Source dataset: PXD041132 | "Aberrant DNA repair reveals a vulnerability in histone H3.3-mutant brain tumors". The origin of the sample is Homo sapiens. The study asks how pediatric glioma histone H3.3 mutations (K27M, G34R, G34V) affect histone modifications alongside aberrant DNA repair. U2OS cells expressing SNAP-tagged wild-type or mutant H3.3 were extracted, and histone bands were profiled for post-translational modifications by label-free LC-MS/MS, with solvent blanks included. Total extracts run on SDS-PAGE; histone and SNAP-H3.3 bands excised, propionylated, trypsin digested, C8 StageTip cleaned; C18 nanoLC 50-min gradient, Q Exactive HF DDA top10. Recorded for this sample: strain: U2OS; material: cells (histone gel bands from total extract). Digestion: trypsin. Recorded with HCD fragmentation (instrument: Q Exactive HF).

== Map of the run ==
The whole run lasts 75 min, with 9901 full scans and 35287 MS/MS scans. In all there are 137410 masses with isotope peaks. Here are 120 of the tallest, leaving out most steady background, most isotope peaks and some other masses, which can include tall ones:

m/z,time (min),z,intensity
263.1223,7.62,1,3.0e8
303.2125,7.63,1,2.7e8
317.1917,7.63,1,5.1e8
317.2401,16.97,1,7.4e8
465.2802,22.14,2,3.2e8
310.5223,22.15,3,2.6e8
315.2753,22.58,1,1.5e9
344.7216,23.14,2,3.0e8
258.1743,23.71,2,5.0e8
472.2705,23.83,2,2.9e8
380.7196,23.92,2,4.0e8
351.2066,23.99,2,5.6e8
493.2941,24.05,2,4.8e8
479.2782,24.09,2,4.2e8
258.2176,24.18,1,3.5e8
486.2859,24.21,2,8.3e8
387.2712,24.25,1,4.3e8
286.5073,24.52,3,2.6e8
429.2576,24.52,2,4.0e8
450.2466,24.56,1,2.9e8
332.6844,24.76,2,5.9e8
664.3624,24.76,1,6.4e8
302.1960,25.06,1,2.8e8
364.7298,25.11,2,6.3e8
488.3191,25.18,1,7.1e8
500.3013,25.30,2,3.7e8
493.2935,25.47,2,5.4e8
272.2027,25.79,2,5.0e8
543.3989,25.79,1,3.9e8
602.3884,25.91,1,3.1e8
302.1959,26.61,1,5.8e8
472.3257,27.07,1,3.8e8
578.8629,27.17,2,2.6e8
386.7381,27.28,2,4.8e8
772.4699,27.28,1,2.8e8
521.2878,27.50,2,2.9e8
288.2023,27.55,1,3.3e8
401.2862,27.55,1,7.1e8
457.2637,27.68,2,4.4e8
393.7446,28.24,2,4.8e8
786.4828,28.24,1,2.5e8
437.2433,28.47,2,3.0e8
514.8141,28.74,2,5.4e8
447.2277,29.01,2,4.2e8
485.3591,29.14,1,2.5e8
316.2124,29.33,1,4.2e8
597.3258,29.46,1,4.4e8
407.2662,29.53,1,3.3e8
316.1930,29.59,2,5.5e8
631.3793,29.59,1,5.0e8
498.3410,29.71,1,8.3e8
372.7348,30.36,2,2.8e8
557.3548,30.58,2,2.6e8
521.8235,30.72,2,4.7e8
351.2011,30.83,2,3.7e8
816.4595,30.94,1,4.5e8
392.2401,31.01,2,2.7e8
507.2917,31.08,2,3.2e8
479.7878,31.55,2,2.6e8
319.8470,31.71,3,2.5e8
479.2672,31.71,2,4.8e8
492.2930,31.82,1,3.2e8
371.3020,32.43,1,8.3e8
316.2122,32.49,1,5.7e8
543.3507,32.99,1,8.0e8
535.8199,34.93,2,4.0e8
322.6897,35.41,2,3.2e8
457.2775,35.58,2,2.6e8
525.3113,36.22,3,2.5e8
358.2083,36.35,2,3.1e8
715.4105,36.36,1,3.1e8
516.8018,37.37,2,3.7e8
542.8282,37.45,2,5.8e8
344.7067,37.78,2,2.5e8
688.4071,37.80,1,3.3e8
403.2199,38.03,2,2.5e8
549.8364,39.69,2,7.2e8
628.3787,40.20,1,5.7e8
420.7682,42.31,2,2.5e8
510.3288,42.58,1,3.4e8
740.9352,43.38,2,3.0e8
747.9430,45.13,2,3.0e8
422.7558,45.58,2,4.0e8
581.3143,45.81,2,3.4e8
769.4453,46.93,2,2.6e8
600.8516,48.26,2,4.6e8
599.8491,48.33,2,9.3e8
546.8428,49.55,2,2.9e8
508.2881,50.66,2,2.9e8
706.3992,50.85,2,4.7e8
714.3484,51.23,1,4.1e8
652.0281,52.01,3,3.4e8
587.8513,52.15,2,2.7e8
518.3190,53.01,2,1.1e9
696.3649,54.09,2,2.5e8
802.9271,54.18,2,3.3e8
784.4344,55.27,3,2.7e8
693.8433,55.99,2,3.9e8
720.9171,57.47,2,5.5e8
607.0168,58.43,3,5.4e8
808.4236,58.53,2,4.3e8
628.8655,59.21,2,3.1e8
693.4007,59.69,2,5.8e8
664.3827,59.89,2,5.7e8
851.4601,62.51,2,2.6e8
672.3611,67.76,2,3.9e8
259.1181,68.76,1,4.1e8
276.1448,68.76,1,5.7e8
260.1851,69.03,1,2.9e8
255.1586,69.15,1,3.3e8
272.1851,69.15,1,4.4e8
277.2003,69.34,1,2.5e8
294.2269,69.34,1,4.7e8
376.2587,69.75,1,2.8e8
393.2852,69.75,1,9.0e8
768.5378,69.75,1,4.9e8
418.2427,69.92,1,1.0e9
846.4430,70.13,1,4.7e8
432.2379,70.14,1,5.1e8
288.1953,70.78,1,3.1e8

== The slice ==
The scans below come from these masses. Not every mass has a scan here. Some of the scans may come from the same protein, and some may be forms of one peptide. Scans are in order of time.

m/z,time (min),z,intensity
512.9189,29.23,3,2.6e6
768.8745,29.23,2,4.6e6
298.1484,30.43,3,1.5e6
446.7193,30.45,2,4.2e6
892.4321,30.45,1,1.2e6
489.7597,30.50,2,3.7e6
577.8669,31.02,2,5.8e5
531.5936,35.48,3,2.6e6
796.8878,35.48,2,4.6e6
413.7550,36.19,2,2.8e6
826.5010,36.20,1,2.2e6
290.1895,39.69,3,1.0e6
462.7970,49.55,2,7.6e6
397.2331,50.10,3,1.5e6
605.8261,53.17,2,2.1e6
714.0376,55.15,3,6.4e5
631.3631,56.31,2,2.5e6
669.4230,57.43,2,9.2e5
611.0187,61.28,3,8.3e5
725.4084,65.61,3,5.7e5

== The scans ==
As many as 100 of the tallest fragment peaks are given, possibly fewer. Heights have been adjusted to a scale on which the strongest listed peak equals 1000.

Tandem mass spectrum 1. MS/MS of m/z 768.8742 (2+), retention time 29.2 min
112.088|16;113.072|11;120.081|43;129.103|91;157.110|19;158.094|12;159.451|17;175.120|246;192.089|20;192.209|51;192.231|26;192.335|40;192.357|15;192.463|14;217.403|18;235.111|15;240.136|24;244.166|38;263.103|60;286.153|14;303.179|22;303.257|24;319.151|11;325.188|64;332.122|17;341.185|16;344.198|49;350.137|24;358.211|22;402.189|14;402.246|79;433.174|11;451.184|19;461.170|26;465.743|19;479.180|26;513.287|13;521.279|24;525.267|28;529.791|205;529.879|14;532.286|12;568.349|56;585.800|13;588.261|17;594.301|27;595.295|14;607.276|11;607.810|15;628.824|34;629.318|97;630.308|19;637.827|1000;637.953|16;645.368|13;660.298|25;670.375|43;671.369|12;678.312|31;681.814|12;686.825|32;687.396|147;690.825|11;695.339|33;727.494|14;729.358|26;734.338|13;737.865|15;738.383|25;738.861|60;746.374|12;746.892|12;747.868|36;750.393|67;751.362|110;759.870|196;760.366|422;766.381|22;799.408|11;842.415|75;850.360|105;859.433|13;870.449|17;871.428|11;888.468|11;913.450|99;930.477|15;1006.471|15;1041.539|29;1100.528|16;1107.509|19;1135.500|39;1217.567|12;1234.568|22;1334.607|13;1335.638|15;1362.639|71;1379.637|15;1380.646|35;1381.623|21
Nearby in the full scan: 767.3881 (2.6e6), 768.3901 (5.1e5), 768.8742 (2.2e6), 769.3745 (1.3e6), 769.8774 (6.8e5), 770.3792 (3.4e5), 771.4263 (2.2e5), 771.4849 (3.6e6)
Labelled peaks: y_1 175.120 | y_2 303.179 | y_3 402.246 | y_5 687.396 | y_7 859.433 | y_8 930.477 | y_8++ 465.743 | y_9++ 529.791 | y_10++ 594.301 | y_11++ 637.827 | y_12++ 695.339 | b_2 263.103 | b_3 350.137 | b_4 479.180 | b_5 607.276 | b_6 678.312 | b_8 850.360 | b_9 1006.471 | b_10 1135.500 | b_11 1234.568 | b_12 1362.639 | b_12++ 681.814 | y_1-H2O 157.110 | y_1-NH3 158.094 | y_2-NH3 286.153 | y_4-H2O 513.287 | y_5-NH3 670.375 | y_7-NH3 842.415 | y_8-NH3 913.450 | y_9-NH3 1041.539 | y_9-NH3++ 521.279 | y_10-NH3++ 585.800 | y_11-H2O++ 628.824 | y_11-NH3++ 629.318 | y_12-NH3++ 686.825 | b_3-H2O 332.122 | b_4-H2O 461.170 | b_6-H2O 660.298 | b_11-NH3 1217.567 | a_2 235.111 | a_4 451.184 | a_10 1107.509 | p-H2O++ 759.870 | p-NH3++ 760.366 | imm R-NH3 112.088 | imm F 120.081
Best candidate: FDSEKAGDREVQR - almost certain
Protein: 26S proteasome regulatory subunit 6A (PSMC3, P17980)

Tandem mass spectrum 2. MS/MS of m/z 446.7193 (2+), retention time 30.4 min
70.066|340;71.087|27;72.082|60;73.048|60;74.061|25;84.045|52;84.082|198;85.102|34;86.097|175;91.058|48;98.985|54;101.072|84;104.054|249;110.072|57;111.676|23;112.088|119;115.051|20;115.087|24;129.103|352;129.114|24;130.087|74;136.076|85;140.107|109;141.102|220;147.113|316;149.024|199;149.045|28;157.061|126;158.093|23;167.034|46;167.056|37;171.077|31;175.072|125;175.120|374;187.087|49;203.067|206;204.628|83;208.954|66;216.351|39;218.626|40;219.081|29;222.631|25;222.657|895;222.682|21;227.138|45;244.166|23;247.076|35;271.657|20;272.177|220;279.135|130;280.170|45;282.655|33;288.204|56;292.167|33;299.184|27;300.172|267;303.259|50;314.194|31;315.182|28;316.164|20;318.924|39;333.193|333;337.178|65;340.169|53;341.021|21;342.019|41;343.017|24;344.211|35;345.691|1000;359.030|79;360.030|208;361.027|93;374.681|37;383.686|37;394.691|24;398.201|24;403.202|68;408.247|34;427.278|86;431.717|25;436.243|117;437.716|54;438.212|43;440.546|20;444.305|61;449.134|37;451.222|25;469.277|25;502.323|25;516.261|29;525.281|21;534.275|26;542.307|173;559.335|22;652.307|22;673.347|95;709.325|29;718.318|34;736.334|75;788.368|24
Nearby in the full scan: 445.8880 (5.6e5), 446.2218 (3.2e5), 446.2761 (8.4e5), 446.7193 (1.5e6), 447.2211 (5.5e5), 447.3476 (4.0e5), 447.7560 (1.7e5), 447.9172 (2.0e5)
Labelled peaks: y_1 175.120 | y_3 444.305 | y_4 559.335 | y_4++ 280.170 | y_5++ 345.691 | y_6++ 403.202 | b_2 203.067 | b_4 449.134 | b_6 718.318 | y_1-NH3 158.093 | y_2-NH3 314.194 | y_3-NH3 427.278 | y_4-NH3 542.307 | y_4-NH3++ 271.657 | y_5-NH3 673.347 | y_5-NH3++ 337.178 | y_6-NH3 788.368 | y_6-NH3++ 394.691 | a_2 175.072 | p-H2O++ 437.716 | p-NH3++ 438.212 | int(MDLR) 516.261 | imm L/I 86.097 | imm M 104.054 | imm R-NH3 112.088 | imm R 129.114
Best candidate: SDMDLRR - almost certain
Protein: Alpha-centractin (ACTR1A, P61163) (or a close relative)

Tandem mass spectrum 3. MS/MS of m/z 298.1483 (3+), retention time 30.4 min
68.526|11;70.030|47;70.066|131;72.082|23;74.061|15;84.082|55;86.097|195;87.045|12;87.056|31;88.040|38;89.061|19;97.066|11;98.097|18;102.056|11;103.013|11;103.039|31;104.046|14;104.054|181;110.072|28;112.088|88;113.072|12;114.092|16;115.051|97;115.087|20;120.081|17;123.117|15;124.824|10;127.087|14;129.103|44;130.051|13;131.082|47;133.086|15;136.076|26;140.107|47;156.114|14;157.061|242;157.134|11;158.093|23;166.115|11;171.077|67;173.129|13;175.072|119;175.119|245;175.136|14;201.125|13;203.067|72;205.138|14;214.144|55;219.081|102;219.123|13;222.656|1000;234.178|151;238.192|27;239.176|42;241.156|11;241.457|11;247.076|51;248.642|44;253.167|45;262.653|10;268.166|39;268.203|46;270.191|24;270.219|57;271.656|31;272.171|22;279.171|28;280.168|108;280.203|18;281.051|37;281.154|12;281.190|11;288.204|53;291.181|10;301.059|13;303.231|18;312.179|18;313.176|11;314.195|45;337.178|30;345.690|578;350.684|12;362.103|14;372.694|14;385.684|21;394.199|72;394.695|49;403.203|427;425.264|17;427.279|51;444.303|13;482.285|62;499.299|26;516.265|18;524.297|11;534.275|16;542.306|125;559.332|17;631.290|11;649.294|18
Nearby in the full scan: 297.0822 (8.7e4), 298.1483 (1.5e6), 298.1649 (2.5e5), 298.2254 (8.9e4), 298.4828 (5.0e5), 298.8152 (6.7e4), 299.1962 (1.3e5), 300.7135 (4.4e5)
The same neutral mass as scan 2, at another charge and at about the same time. The peaks in common include that scan's b_2, y_1, y_3, y_4, y_4++, y_5++ and y_6++.
Labelled peaks: y_1 175.119 | y_2++ 166.115 | y_3 444.303 | y_3++ 222.656 | y_4 559.332 | y_4++ 280.168 | y_5++ 345.690 | y_6++ 403.203 | b_2 203.067 | y_1-NH3 158.093 | y_2-NH3 314.195 | y_3-NH3 427.279 | y_3-NH3++ 214.144 | y_4-NH3 542.306 | y_4-NH3++ 271.656 | y_5-NH3++ 337.178 | y_6-H2O++ 394.199 | a_2 175.072 | int(DM-CO) 219.081 | int(DM) 247.076 | int(LR) 270.191 | int(DMD) 362.103 | imm L/I 86.097 | imm D 88.040 | imm M 104.054 | imm R-NH3 112.088
Best candidate: SDMDLRR - almost certain
Protein: Alpha-centractin (ACTR1A, P61163) (or a close relative)

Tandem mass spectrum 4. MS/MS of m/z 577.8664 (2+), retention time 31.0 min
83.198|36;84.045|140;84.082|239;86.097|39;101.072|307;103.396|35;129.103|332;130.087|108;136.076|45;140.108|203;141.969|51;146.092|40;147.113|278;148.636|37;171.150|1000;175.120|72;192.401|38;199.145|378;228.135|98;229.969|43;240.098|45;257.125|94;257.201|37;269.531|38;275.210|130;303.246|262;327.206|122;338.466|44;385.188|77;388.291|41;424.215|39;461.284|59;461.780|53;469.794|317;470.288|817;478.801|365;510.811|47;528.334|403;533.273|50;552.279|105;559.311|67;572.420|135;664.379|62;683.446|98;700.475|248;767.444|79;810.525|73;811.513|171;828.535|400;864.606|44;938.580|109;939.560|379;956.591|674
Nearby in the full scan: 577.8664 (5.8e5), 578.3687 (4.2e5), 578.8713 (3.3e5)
Labelled peaks: y_1 147.113 | y_2 275.210 | y_3 388.291 | y_4 572.420 | y_5 700.475 | y_6 828.535 | y_7 956.591 | y_7++ 478.801 | y_8++ 528.334 | b_2 199.145 | b_3 327.206 | b_6 767.444 | y_1-H2O 129.103 | y_1-NH3 130.087 | y_5-NH3 683.446 | y_6-NH3 811.513 | y_7-NH3 939.560 | y_7-NH3++ 470.288 | a_2 171.150 | int(VQ) 228.135 | int(QQ) 257.125 | int(QQQ) 385.188 | imm Q-NH3 84.045 | imm K-NH3 84.082 | imm L/I 86.097 | imm Q 101.072
Best candidate: VVQQQK[+56.0262]LKK - highly likely
Protein: Leydig cell tumor 10 kDa protein homolog (C19orf53, Q9UNZ5)

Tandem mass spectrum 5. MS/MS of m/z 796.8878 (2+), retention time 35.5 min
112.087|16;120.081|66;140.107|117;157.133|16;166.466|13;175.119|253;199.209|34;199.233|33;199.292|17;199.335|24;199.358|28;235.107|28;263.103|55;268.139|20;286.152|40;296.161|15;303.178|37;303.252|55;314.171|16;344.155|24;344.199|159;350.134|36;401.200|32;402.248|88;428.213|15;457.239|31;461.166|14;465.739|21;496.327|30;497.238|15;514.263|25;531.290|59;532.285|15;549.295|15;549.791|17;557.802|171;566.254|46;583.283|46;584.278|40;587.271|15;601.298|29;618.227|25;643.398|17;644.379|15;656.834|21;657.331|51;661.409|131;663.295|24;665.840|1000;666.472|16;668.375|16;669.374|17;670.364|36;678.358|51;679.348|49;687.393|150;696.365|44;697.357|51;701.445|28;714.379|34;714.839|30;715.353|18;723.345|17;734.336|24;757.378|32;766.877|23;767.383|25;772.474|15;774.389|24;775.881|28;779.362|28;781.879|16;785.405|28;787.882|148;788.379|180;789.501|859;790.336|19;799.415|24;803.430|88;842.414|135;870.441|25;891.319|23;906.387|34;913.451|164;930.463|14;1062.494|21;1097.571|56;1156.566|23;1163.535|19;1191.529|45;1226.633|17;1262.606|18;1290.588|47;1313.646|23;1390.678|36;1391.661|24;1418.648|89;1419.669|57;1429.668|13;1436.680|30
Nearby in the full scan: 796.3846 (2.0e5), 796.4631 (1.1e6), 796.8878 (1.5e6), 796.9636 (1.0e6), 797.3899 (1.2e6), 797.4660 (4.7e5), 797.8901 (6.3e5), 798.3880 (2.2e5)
Against scan 1, the neutral mass is about 56.03 Da heavier. The peaks in common include scan 1's b_2, b_3, y_1, y_2, y_3, y_5, y_8 and y_8++. Moved by the same mass: that scan's b_5 to 663.295, b_6 to 734.336, b_8 to 906.387, b_9 to 1062.494, b_10 to 1191.529.
Labelled peaks: y_1 175.119 | y_2 303.178 | y_3 402.248 | y_4 531.290 | y_5 687.393 | y_8 930.463 | y_8++ 465.739 | y_9++ 557.802 | y_11++ 665.840 | y_12++ 723.345 | b_2 263.103 | b_3 350.134 | b_5 663.295 | b_6 734.336 | b_8 906.387 | b_9 1062.494 | b_10 1191.529 | b_11 1290.588 | b_12 1418.648 | y_2-NH3 286.152 | y_4-NH3 514.263 | y_5-H2O 669.374 | y_5-NH3 670.364 | y_7-NH3 842.414 | y_8-NH3 913.451 | y_9-NH3 1097.571 | y_9-NH3++ 549.295 | y_11-NH3 1313.646 | y_11-H2O++ 656.834 | y_11-NH3++ 657.331 | y_12-NH3++ 714.839 | b_4-H2O 461.166 | b_10-H2O++ 587.271 | a_2 235.107 | a_10 1163.535 | a_11 1262.606 | p-H2O++ 787.882 | p-NH3++ 788.379 | int(EK[+56.0262]-H2O) 296.161 | int(EK[+56.0262]) 314.171 | int(K[+56.0262]AGD) 428.213 | imm R-NH3 112.087 | imm F 120.081 | y_9-NH3++ isotope 549.791
Best candidate: FDSEK[+56.0262]AGDREVQR - highly likely
Protein: 26S proteasome regulatory subunit 6A (PSMC3, P17980)

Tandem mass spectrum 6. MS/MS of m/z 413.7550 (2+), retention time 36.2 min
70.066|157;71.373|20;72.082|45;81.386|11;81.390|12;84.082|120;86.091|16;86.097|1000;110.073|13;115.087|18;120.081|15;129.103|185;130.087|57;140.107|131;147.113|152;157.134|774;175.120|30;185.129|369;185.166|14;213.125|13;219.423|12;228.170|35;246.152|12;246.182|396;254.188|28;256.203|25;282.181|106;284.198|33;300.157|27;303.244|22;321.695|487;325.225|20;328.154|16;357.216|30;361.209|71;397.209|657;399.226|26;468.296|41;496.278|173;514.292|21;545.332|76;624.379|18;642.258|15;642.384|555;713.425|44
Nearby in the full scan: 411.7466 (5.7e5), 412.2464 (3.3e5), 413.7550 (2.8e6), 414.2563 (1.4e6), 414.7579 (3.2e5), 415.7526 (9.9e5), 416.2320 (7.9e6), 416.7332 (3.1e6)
Labelled peaks: y_1 147.113 | y_2 246.182 | y_3 361.209 | y_4 545.332 | y_5 642.384 | y_5++ 321.695 | y_6 713.425 | y_6++ 357.216 | b_2 185.129 | b_3 282.181 | y_1-H2O 129.103 | y_1-NH3 130.087 | y_2-H2O 228.170 | y_5-H2O 624.379 | a_2 157.134 | a_3 254.188 | int(K[+56.0262]D) 300.157 | int(PK[+56.0262]D) 397.209 | int(K[+56.0262]DV) 399.226 | int(PK[+56.0262]DV) 496.278 | imm P 70.066 | imm V 72.082 | imm K-NH3 84.082 | imm L/I 86.097
Best candidate: LAPK[+56.0262]DVK - highly likely
Protein: Alpha-centractin (ACTR1A, P61163)

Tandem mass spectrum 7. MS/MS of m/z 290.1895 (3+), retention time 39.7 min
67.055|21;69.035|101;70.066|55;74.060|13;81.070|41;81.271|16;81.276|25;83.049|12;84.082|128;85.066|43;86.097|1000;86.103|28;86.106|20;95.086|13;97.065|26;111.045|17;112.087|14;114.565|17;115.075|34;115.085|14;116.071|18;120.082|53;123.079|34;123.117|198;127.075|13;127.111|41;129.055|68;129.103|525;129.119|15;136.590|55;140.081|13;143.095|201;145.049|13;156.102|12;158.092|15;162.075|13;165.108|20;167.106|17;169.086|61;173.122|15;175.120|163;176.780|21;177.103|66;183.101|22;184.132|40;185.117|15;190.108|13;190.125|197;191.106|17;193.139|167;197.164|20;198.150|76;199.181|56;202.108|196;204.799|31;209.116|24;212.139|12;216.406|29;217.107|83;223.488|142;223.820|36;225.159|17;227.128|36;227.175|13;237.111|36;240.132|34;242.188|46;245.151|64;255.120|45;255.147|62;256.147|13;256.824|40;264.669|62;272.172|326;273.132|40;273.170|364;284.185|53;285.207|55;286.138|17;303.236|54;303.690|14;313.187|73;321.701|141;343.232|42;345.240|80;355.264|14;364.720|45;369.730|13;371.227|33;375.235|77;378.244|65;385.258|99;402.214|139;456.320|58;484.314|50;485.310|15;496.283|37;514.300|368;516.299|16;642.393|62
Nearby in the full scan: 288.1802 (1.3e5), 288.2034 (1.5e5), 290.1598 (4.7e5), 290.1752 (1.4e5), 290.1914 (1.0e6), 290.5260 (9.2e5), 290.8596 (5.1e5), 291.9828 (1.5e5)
Labelled peaks: y_1 175.120 | y_2 272.172 | y_2++ 136.590 | y_3 385.258 | y_4 514.300 | y_5 642.393 | y_5++ 321.701 | y_6++ 378.244 | b_2 227.175 | b_4 484.314 | y_1-NH3 158.092 | y_2-NH3 255.147 | y_4-H2O 496.283 | y_5-NH3++ 313.187 | y_6-NH3++ 369.730 | a_2 199.181 | a_4 456.320 | p-H2O+++ 284.185 | int(LKE) 371.227 | imm P 70.066 | imm K-NH3 84.082 | imm L/I 86.097 | imm R-NH3 112.087
Best candidate: LLKELPR - highly likely
Protein: PDZ domain-containing protein GIPC1 (GIPC1, O14908)

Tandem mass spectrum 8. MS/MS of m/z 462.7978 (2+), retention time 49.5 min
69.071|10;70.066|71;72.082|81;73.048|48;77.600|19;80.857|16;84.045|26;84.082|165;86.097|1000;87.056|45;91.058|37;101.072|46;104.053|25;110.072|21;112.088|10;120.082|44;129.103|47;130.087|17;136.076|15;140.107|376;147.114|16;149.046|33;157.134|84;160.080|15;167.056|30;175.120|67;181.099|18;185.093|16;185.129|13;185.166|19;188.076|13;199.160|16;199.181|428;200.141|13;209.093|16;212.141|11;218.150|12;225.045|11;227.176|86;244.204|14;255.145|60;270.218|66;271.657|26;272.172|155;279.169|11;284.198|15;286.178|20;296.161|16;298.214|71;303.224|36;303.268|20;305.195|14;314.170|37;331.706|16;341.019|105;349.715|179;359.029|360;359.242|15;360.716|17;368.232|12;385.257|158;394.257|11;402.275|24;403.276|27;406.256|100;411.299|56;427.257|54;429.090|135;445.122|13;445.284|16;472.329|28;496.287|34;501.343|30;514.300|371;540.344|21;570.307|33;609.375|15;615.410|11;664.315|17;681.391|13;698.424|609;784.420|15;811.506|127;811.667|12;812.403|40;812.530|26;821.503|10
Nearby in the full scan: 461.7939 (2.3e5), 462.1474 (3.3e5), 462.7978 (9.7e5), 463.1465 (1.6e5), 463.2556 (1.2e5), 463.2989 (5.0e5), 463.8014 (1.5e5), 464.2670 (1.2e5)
Relative to scan 7, the neutral mass is about 56.03 Da heavier. Recurring here: scan 7's b_2, y_1, y_2, y_3 and y_4. Moved by the same mass, divided by the ion's charge: that scan's b_4 to 540.344, y_5 to 698.424, y_5++ to 349.715, y_6++ to 406.256.
Labelled peaks: y_1 175.120 | y_2 272.172 | y_3 385.257 | y_4 514.300 | y_5 698.424 | y_5++ 349.715 | y_6 811.506 | y_6++ 406.256 | b_2 227.176 | b_3 411.299 | b_4 540.344 | y_2-NH3 255.145 | y_3-NH3 368.232 | y_4-H2O 496.287 | y_5-NH3 681.391 | a_2 199.181 | int(LK[+56.0262]-CO) 270.218 | int(K[+56.0262]E-CO) 286.178 | int(K[+56.0262]E-H2O) 296.161 | int(LK[+56.0262]) 298.214 | int(K[+56.0262]E) 314.170 | int(LK[+56.0262]E) 427.257 | imm P 70.066 | imm E-H2O 84.045 | imm L/I 86.097 | imm R-NH3 112.088
Best candidate: LLK[+56.0262]ELPR - highly likely
Protein: PDZ domain-containing protein GIPC1 (GIPC1, O14908)

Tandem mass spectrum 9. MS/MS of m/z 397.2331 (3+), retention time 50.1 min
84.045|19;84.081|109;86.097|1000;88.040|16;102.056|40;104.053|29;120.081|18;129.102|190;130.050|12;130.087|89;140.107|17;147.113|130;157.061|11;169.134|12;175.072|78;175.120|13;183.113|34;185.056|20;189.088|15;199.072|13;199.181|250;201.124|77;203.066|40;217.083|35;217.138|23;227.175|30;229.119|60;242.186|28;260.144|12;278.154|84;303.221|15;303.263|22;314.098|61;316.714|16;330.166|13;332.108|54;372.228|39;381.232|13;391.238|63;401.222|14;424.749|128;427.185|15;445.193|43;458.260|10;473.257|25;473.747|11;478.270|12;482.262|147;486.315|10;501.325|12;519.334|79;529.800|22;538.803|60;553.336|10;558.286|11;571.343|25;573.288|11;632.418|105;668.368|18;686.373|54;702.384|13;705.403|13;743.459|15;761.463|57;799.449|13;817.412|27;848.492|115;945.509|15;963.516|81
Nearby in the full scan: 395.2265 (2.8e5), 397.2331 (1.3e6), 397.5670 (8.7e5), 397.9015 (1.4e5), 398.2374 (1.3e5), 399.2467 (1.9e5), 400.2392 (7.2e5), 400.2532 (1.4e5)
Labelled peaks: y_1 147.113 | y_2 278.154 | y_3 391.238 | y_4 519.334 | y_5 632.418 | y_5++ 316.714 | y_6 761.463 | y_6++ 381.232 | y_7 848.492 | y_7++ 424.749 | y_8 963.516 | y_8++ 482.262 | y_9++ 538.803 | b_2 227.175 | b_5 558.286 | b_7 799.449 | y_1-H2O 129.102 | y_1-NH3 130.087 | y_2-H2O 260.144 | y_4-H2O 501.325 | y_6-H2O 743.459 | y_6-H2O++ 372.228 | y_8-H2O 945.509 | y_8-H2O++ 473.257 | y_8-NH3++ 473.747 | y_9-H2O++ 529.800 | a_2 199.181 | int(DS-CO) 175.072 | int(DS-H2O) 185.056 | int(SE-CO) 189.088 | int(SE-H2O) 199.072 | int(LD-CO) 201.124 | int(DS) 203.066 | int(SE) 217.083 | int(LD) 229.119 | int(IK) 242.186 | int(DSE-H2O) 314.098 | int(SEI) 330.166 | int(DSE) 332.108 | int(LDSE) 445.193 | int(SEIK) 458.260 | imm E-H2O 84.045 | imm K-NH3 84.081 | imm L/I 86.097 | imm D 88.040 | imm E 102.056 | imm M 104.053
Best candidate: LLDSEIKIMK - almost certain
Protein: 26S proteasome regulatory subunit 6A (PSMC3, P17980)

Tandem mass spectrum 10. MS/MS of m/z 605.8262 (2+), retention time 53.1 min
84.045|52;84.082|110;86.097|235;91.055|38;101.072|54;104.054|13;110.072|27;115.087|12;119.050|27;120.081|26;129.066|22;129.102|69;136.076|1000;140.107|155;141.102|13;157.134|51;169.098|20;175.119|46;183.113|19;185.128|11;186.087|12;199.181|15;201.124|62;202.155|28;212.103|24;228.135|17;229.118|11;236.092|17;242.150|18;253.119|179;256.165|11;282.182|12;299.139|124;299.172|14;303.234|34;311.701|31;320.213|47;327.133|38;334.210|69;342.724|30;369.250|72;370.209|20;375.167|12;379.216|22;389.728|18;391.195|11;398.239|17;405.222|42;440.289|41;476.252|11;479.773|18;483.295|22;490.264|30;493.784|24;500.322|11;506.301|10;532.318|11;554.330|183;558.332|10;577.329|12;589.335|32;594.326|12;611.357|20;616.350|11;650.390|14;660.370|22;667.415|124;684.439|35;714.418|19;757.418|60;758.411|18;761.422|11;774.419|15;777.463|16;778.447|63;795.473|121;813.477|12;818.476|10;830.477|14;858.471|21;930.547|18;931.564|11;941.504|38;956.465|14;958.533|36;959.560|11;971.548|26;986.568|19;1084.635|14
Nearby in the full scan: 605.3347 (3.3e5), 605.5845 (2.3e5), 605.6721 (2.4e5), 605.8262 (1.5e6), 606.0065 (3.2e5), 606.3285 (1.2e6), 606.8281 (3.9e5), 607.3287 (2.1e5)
Labelled peaks: y_2 253.119 | b_1 185.128 | b_2 369.250 | b_3 440.289 | b_4 554.330 | b_5 667.415 | b_5++ 334.210 | b_6 795.473 | b_6++ 398.239 | b_7 958.533 | b_7++ 479.773 | b_5-NH3 650.390 | b_6-H2O 777.463 | b_6-NH3 778.447 | b_6-NH3++ 389.728 | b_7-NH3 941.504 | a_1 157.134 | a_7 930.547 | int(AN) 186.087 | int(NL) 228.135 | int(LQ) 242.150 | int(K[+56.0262]A) 256.165 | int(YY-CO) 299.139 | int(ANL) 299.172 | int(YY) 327.133 | int(K[+56.0262]AN) 370.209 | int(K[+56.0262]ANL) 483.295 | imm Q-NH3 84.045 | imm K-NH3 84.082 | imm L/I 86.097 | imm Q 101.072 | imm Y 136.076
Best candidate: [+56.0262]-KK[+56.0262]ANLQYYA - about even; K[+56.0262]K[+56.0262]ANLQYYA - less likely
The fragments leave the site open.
Protein: 26S proteasome regulatory subunit 6A (PSMC3, P17980)

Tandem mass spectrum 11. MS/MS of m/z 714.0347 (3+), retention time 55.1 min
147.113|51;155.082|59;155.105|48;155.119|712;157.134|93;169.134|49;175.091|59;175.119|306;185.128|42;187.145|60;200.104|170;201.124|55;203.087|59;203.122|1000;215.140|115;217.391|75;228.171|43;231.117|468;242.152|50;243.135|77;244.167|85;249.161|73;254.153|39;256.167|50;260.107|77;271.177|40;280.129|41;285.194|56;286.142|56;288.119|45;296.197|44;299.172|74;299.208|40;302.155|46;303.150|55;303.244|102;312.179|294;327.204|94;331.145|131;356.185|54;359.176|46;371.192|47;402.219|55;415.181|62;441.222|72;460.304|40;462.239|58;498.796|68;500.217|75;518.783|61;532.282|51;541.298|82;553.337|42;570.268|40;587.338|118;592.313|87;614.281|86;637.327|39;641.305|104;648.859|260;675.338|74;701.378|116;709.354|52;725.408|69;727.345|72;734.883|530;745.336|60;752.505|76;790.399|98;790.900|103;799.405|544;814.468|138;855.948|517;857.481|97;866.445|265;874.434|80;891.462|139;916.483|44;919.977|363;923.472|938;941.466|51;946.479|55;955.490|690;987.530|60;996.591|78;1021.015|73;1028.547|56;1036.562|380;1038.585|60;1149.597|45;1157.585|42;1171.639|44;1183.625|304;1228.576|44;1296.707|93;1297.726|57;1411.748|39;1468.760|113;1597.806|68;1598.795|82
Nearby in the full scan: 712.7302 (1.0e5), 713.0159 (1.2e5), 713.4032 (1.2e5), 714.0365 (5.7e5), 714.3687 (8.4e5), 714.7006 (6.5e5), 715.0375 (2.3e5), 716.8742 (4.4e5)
Labelled peaks: y_1 175.119 | y_2 312.179 | y_3 441.222 | y_4 570.268 | y_5 641.305 | y_7 866.445 | y_8 923.472 | y_8++ 462.239 | y_9 1036.562 | y_9++ 518.783 | y_10 1183.625 | y_10++ 592.313 | y_11 1296.707 | y_11++ 648.859 | y_12 1411.748 | y_13 1468.760 | y_13++ 734.883 | y_14 1597.806 | y_14++ 799.405 | y_15++ 855.948 | y_16++ 891.462 | y_17++ 919.977 | y_18++ 955.490 | y_19++ 1021.015 | b_2 231.117 | b_3 302.155 | b_4 359.176 | y_14-H2O++ 790.399 | a_2 203.122 | int(GP) 155.082 | int(AL-CO) 157.134 | int(MA-CO) 175.091 | int(AL) 185.128 | int(AGA) 200.104 | int(MA) 203.087 | int(LE-CO) 215.140 | int(GAL) 242.152 | int(LE) 243.135 | int(MAG) 260.107 | int(GDI) 286.142 | int(MAGA) 331.145 | int(GALE) 371.192 | int(LEGD) 415.181 | y_14-H2O++ isotope 790.900
Best candidate: VMAGALEGDIFIGPKAEEHR - more likely than not; VMAGALEGDLFIGPKAEEHR - less likely
Leucine and isoleucine cannot be told apart here.
Protein: Alpha-centractin (ACTR1A, P61163) (or a close relative)

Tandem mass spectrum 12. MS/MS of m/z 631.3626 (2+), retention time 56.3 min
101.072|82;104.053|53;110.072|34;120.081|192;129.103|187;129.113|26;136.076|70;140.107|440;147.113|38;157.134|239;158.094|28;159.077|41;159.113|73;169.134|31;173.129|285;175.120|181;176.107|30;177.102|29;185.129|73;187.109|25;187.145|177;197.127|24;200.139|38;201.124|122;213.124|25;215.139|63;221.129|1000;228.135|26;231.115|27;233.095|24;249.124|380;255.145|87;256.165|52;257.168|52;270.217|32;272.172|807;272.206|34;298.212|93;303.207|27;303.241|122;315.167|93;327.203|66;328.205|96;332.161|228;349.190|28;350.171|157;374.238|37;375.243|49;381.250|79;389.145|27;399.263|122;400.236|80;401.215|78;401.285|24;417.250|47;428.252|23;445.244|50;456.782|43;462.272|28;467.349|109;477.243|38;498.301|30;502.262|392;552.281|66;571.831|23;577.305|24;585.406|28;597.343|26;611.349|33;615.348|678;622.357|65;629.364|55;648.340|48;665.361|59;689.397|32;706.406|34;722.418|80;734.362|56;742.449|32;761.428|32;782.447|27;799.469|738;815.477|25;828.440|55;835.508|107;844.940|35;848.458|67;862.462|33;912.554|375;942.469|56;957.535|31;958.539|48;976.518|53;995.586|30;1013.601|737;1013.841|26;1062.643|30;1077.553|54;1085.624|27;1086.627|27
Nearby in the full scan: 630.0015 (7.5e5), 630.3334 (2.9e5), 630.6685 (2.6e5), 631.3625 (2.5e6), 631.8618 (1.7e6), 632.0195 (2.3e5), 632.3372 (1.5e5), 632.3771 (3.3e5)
Labelled peaks: y_1 175.120 | y_2 272.172 | y_3 401.215 | y_4 502.262 | y_5 615.348 | y_6 799.469 | y_6++ 400.236 | y_7 912.554 | y_7++ 456.782 | y_8 1013.601 | b_2 249.124 | b_3 350.171 | y_1-NH3 158.094 | y_2-NH3 255.145 | y_5-H2O 597.343 | y_6-NH3 782.447 | y_8-H2O 995.586 | y_8-H2O++ 498.301 | y_9-H2O++ 571.831 | b_2-H2O 231.115 | b_3-H2O 332.161 | b_4-H2O 445.244 | b_5-H2O 629.364 | b_6-H2O 742.449 | a_2 221.129 | p-H2O++ 622.357 | int(TL-CO) 187.145 | int(TL-H2O) 197.127 | int(TL) 215.139 | int(LK[+56.0262]-CO) 270.217 | int(LK[+56.0262]) 298.212 | int(TLK[+56.0262]-H2O) 381.250 | int(TLK[+56.0262]) 399.263 | imm F 120.081 | imm R 129.113
Best candidate: TFTLK[+56.0262]LTEPR - highly likely
Protein: PDZ domain-containing protein GIPC1 (GIPC1, O14908)

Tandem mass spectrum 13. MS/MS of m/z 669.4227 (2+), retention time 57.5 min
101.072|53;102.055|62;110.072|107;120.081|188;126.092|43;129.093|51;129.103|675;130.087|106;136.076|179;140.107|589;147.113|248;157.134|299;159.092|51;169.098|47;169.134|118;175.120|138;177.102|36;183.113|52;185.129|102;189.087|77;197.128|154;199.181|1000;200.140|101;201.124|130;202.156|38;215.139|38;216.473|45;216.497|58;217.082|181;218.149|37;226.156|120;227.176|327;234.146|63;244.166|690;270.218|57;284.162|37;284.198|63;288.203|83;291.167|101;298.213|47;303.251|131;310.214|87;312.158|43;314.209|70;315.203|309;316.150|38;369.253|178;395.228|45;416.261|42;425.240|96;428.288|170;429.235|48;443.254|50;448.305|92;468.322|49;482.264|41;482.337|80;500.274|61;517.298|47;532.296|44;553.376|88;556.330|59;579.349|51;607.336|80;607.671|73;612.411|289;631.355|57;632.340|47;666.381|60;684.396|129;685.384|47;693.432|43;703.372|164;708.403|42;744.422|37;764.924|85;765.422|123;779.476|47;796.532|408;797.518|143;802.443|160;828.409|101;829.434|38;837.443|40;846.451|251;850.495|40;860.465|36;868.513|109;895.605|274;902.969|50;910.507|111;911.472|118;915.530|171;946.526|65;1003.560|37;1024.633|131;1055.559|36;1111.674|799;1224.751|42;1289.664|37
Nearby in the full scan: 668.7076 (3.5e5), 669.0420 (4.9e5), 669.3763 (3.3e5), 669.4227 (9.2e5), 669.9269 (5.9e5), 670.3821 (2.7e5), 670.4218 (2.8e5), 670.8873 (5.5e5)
Labelled peaks: y_1 147.113 | y_2 244.166 | y_3 315.203 | y_4 428.288 | y_5 612.411 | y_6 796.532 | y_7 895.605 | y_7++ 448.305 | y_8 1024.633 | y_9 1111.674 | y_10 1224.751 | b_2 227.176 | b_3 314.209 | b_4 443.254 | y_1-H2O 129.103 | y_1-NH3 130.087 | y_2-H2O 226.156 | b_4-H2O 425.240 | a_2 199.181 | int(SEV) 316.150 | int(K[+56.0262]LA) 369.253 | int(LSEV) 429.235 | int(VK[+56.0262]K[+56.0262]) 468.322 | int(K[+56.0262]K[+56.0262]L) 482.337 | int(SEVK[+56.0262]) 500.274 | int(K[+56.0262]K[+56.0262]LA) 553.376 | imm E 102.055
Best candidate: LLSEVK[+56.0262]K[+56.0262]LAPK - highly likely
Protein: Alpha-centractin (ACTR1A, P61163) (or a close relative)

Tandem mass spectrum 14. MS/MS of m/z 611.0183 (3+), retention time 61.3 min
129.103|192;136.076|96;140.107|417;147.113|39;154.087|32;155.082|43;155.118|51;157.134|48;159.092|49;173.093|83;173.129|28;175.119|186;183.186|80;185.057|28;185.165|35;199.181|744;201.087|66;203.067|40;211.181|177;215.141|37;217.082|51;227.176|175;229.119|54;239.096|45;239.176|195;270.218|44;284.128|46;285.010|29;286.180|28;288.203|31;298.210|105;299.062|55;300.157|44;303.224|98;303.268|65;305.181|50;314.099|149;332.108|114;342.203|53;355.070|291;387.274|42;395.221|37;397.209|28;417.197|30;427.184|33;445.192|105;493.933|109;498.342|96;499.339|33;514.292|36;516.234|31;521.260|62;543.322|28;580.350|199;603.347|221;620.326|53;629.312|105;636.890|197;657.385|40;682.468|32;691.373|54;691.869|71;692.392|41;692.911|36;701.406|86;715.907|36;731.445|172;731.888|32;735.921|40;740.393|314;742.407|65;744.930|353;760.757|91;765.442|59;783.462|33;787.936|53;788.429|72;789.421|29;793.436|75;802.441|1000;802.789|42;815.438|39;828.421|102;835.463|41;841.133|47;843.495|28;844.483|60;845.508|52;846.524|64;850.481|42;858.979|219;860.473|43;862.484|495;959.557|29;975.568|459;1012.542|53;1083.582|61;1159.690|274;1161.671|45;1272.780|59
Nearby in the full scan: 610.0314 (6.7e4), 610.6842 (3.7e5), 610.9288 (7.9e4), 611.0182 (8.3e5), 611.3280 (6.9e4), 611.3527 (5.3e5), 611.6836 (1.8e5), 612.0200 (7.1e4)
Labelled peaks: y_1 175.119 | y_2 288.203 | y_3 387.274 | y_5 603.347 | y_6 731.445 | y_7 862.484 | y_8 975.568 | y_9 1159.690 | y_9++ 580.350 | y_10 1272.780 | y_10++ 636.890 | y_11++ 701.406 | y_12++ 744.930 | y_13++ 802.441 | y_14++ 858.979 | b_2 227.176 | b_3 342.203 | y_7-H2O 844.483 | y_12-H2O++ 735.921 | y_13-H2O++ 793.436 | a_2 199.181 | int(DS-H2O) 185.057 | int(DS) 203.067 | int(SE) 217.082 | int(LD) 229.119 | int(DSE-H2O) 314.099 | int(DSE) 332.108 | int(LDSE) 445.192 | int(SEIK[+56.0262]) 514.292
Best candidate: LLDSEIK[+56.0262]IMKSEVLR isolated at M+1 - highly likely
Protein: 26S proteasome regulatory subunit 6A (PSMC3, P17980)

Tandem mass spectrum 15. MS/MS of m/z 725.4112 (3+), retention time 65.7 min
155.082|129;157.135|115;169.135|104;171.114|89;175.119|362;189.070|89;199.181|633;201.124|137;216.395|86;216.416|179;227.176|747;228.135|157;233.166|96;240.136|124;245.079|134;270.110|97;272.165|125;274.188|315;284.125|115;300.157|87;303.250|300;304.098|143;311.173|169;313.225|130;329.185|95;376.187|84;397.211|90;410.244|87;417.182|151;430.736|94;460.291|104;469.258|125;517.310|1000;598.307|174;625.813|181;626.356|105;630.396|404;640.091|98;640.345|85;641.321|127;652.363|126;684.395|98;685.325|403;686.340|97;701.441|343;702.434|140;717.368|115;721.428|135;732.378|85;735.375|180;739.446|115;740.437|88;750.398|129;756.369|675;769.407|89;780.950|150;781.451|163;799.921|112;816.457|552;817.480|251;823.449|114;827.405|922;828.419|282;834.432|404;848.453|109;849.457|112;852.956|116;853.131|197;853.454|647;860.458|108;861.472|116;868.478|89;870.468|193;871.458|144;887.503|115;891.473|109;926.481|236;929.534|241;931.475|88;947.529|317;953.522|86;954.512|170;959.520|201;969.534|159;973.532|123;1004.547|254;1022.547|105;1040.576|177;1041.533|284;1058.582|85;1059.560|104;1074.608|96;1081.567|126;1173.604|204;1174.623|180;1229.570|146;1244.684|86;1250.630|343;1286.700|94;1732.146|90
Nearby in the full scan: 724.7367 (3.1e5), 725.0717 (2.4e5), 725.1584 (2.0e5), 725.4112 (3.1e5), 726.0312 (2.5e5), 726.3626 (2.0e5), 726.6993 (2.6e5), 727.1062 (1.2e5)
Labelled peaks: y_1 175.119 | y_3 460.291 | y_4 517.310 | y_5 630.396 | y_6 701.441 | y_7 816.457 | y_8 929.534 | y_9 1058.582 | y_10 1173.604 | y_11 1286.700 | b_3 329.185 | b_6 626.356 | b_7 739.446 | y_6-NH3 684.395 | y_9-H2O 1040.576 | b_2-H2O 240.136 | b_3-H2O 311.173 | b_7-H2O 721.428 | b_8-H2O 868.478 | b_16-NH3++ 848.453 | int(LDA) 300.157 | int(FID) 376.187
Best candidate: EKAPSIIFIDELDAIGTK[+56.0262]R isolated at M+2 - highly likely
Protein: 26S proteasome regulatory subunit 6A (PSMC3, P17980)

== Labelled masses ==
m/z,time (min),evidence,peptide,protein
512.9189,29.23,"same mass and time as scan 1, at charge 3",FDSEKAGDREVQR,PSMC3
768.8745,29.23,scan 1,FDSEKAGDREVQR,PSMC3
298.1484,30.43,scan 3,SDMDLRR,ACTR1A (or a close relative)
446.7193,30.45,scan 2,SDMDLRR,ACTR1A (or a close relative)
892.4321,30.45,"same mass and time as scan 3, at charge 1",SDMDLRR,ACTR1A (or a close relative)
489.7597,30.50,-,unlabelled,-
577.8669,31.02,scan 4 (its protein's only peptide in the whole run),VVQQQK[+56.0262]LKK,C19orf53 (rests on one peptide)
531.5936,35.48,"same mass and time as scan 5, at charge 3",FDSEK[+56.0262]AGDREVQR,PSMC3
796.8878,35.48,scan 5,FDSEK[+56.0262]AGDREVQR,PSMC3
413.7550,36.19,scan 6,LAPK[+56.0262]DVK,ACTR1A
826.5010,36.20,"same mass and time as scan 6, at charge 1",LAPK[+56.0262]DVK,ACTR1A
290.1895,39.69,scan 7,LLKELPR,GIPC1
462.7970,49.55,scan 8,LLK[+56.0262]ELPR,GIPC1
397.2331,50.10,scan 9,LLDSEIKIMK,PSMC3
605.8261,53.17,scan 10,[+56.0262]-KK[+56.0262]ANLQYYA (site uncertain),PSMC3
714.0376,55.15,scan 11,VMAGALEGDIFIGPKAEEHR (I or L uncertain),ACTR1A (or a close relative)
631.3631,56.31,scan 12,TFTLK[+56.0262]LTEPR,GIPC1
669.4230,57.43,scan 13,LLSEVK[+56.0262]K[+56.0262]LAPK,ACTR1A (or a close relative)
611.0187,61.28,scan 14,LLDSEIK[+56.0262]IMKSEVLR isolated at M+1,PSMC3
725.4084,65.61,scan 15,EKAPSIIFIDELDAIGTK[+56.0262]R isolated at M+2,PSMC3

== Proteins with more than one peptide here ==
- Scans 1, 5, 9, 10, 14 and 15: 5 peptides of 26S proteasome regulatory subunit 6A (PSMC3, P17980). These scans cover residues 47-61, 277-308 and 431-439 of its 439 residues.
- Scans 2, 3, 6, 11 and 13: 4 peptides of Alpha-centractin (ACTR1A, P61163). These scans cover residues 47-66, 286-292 and 314-327 of its 376 residues. 3 of the peptides could also come from a close relative.
- Scans 7, 8 and 12: 2 peptides of PDZ domain-containing protein GIPC1 (GIPC1, O14908). These scans cover residues 197-203 and 206-215 of its 333 residues.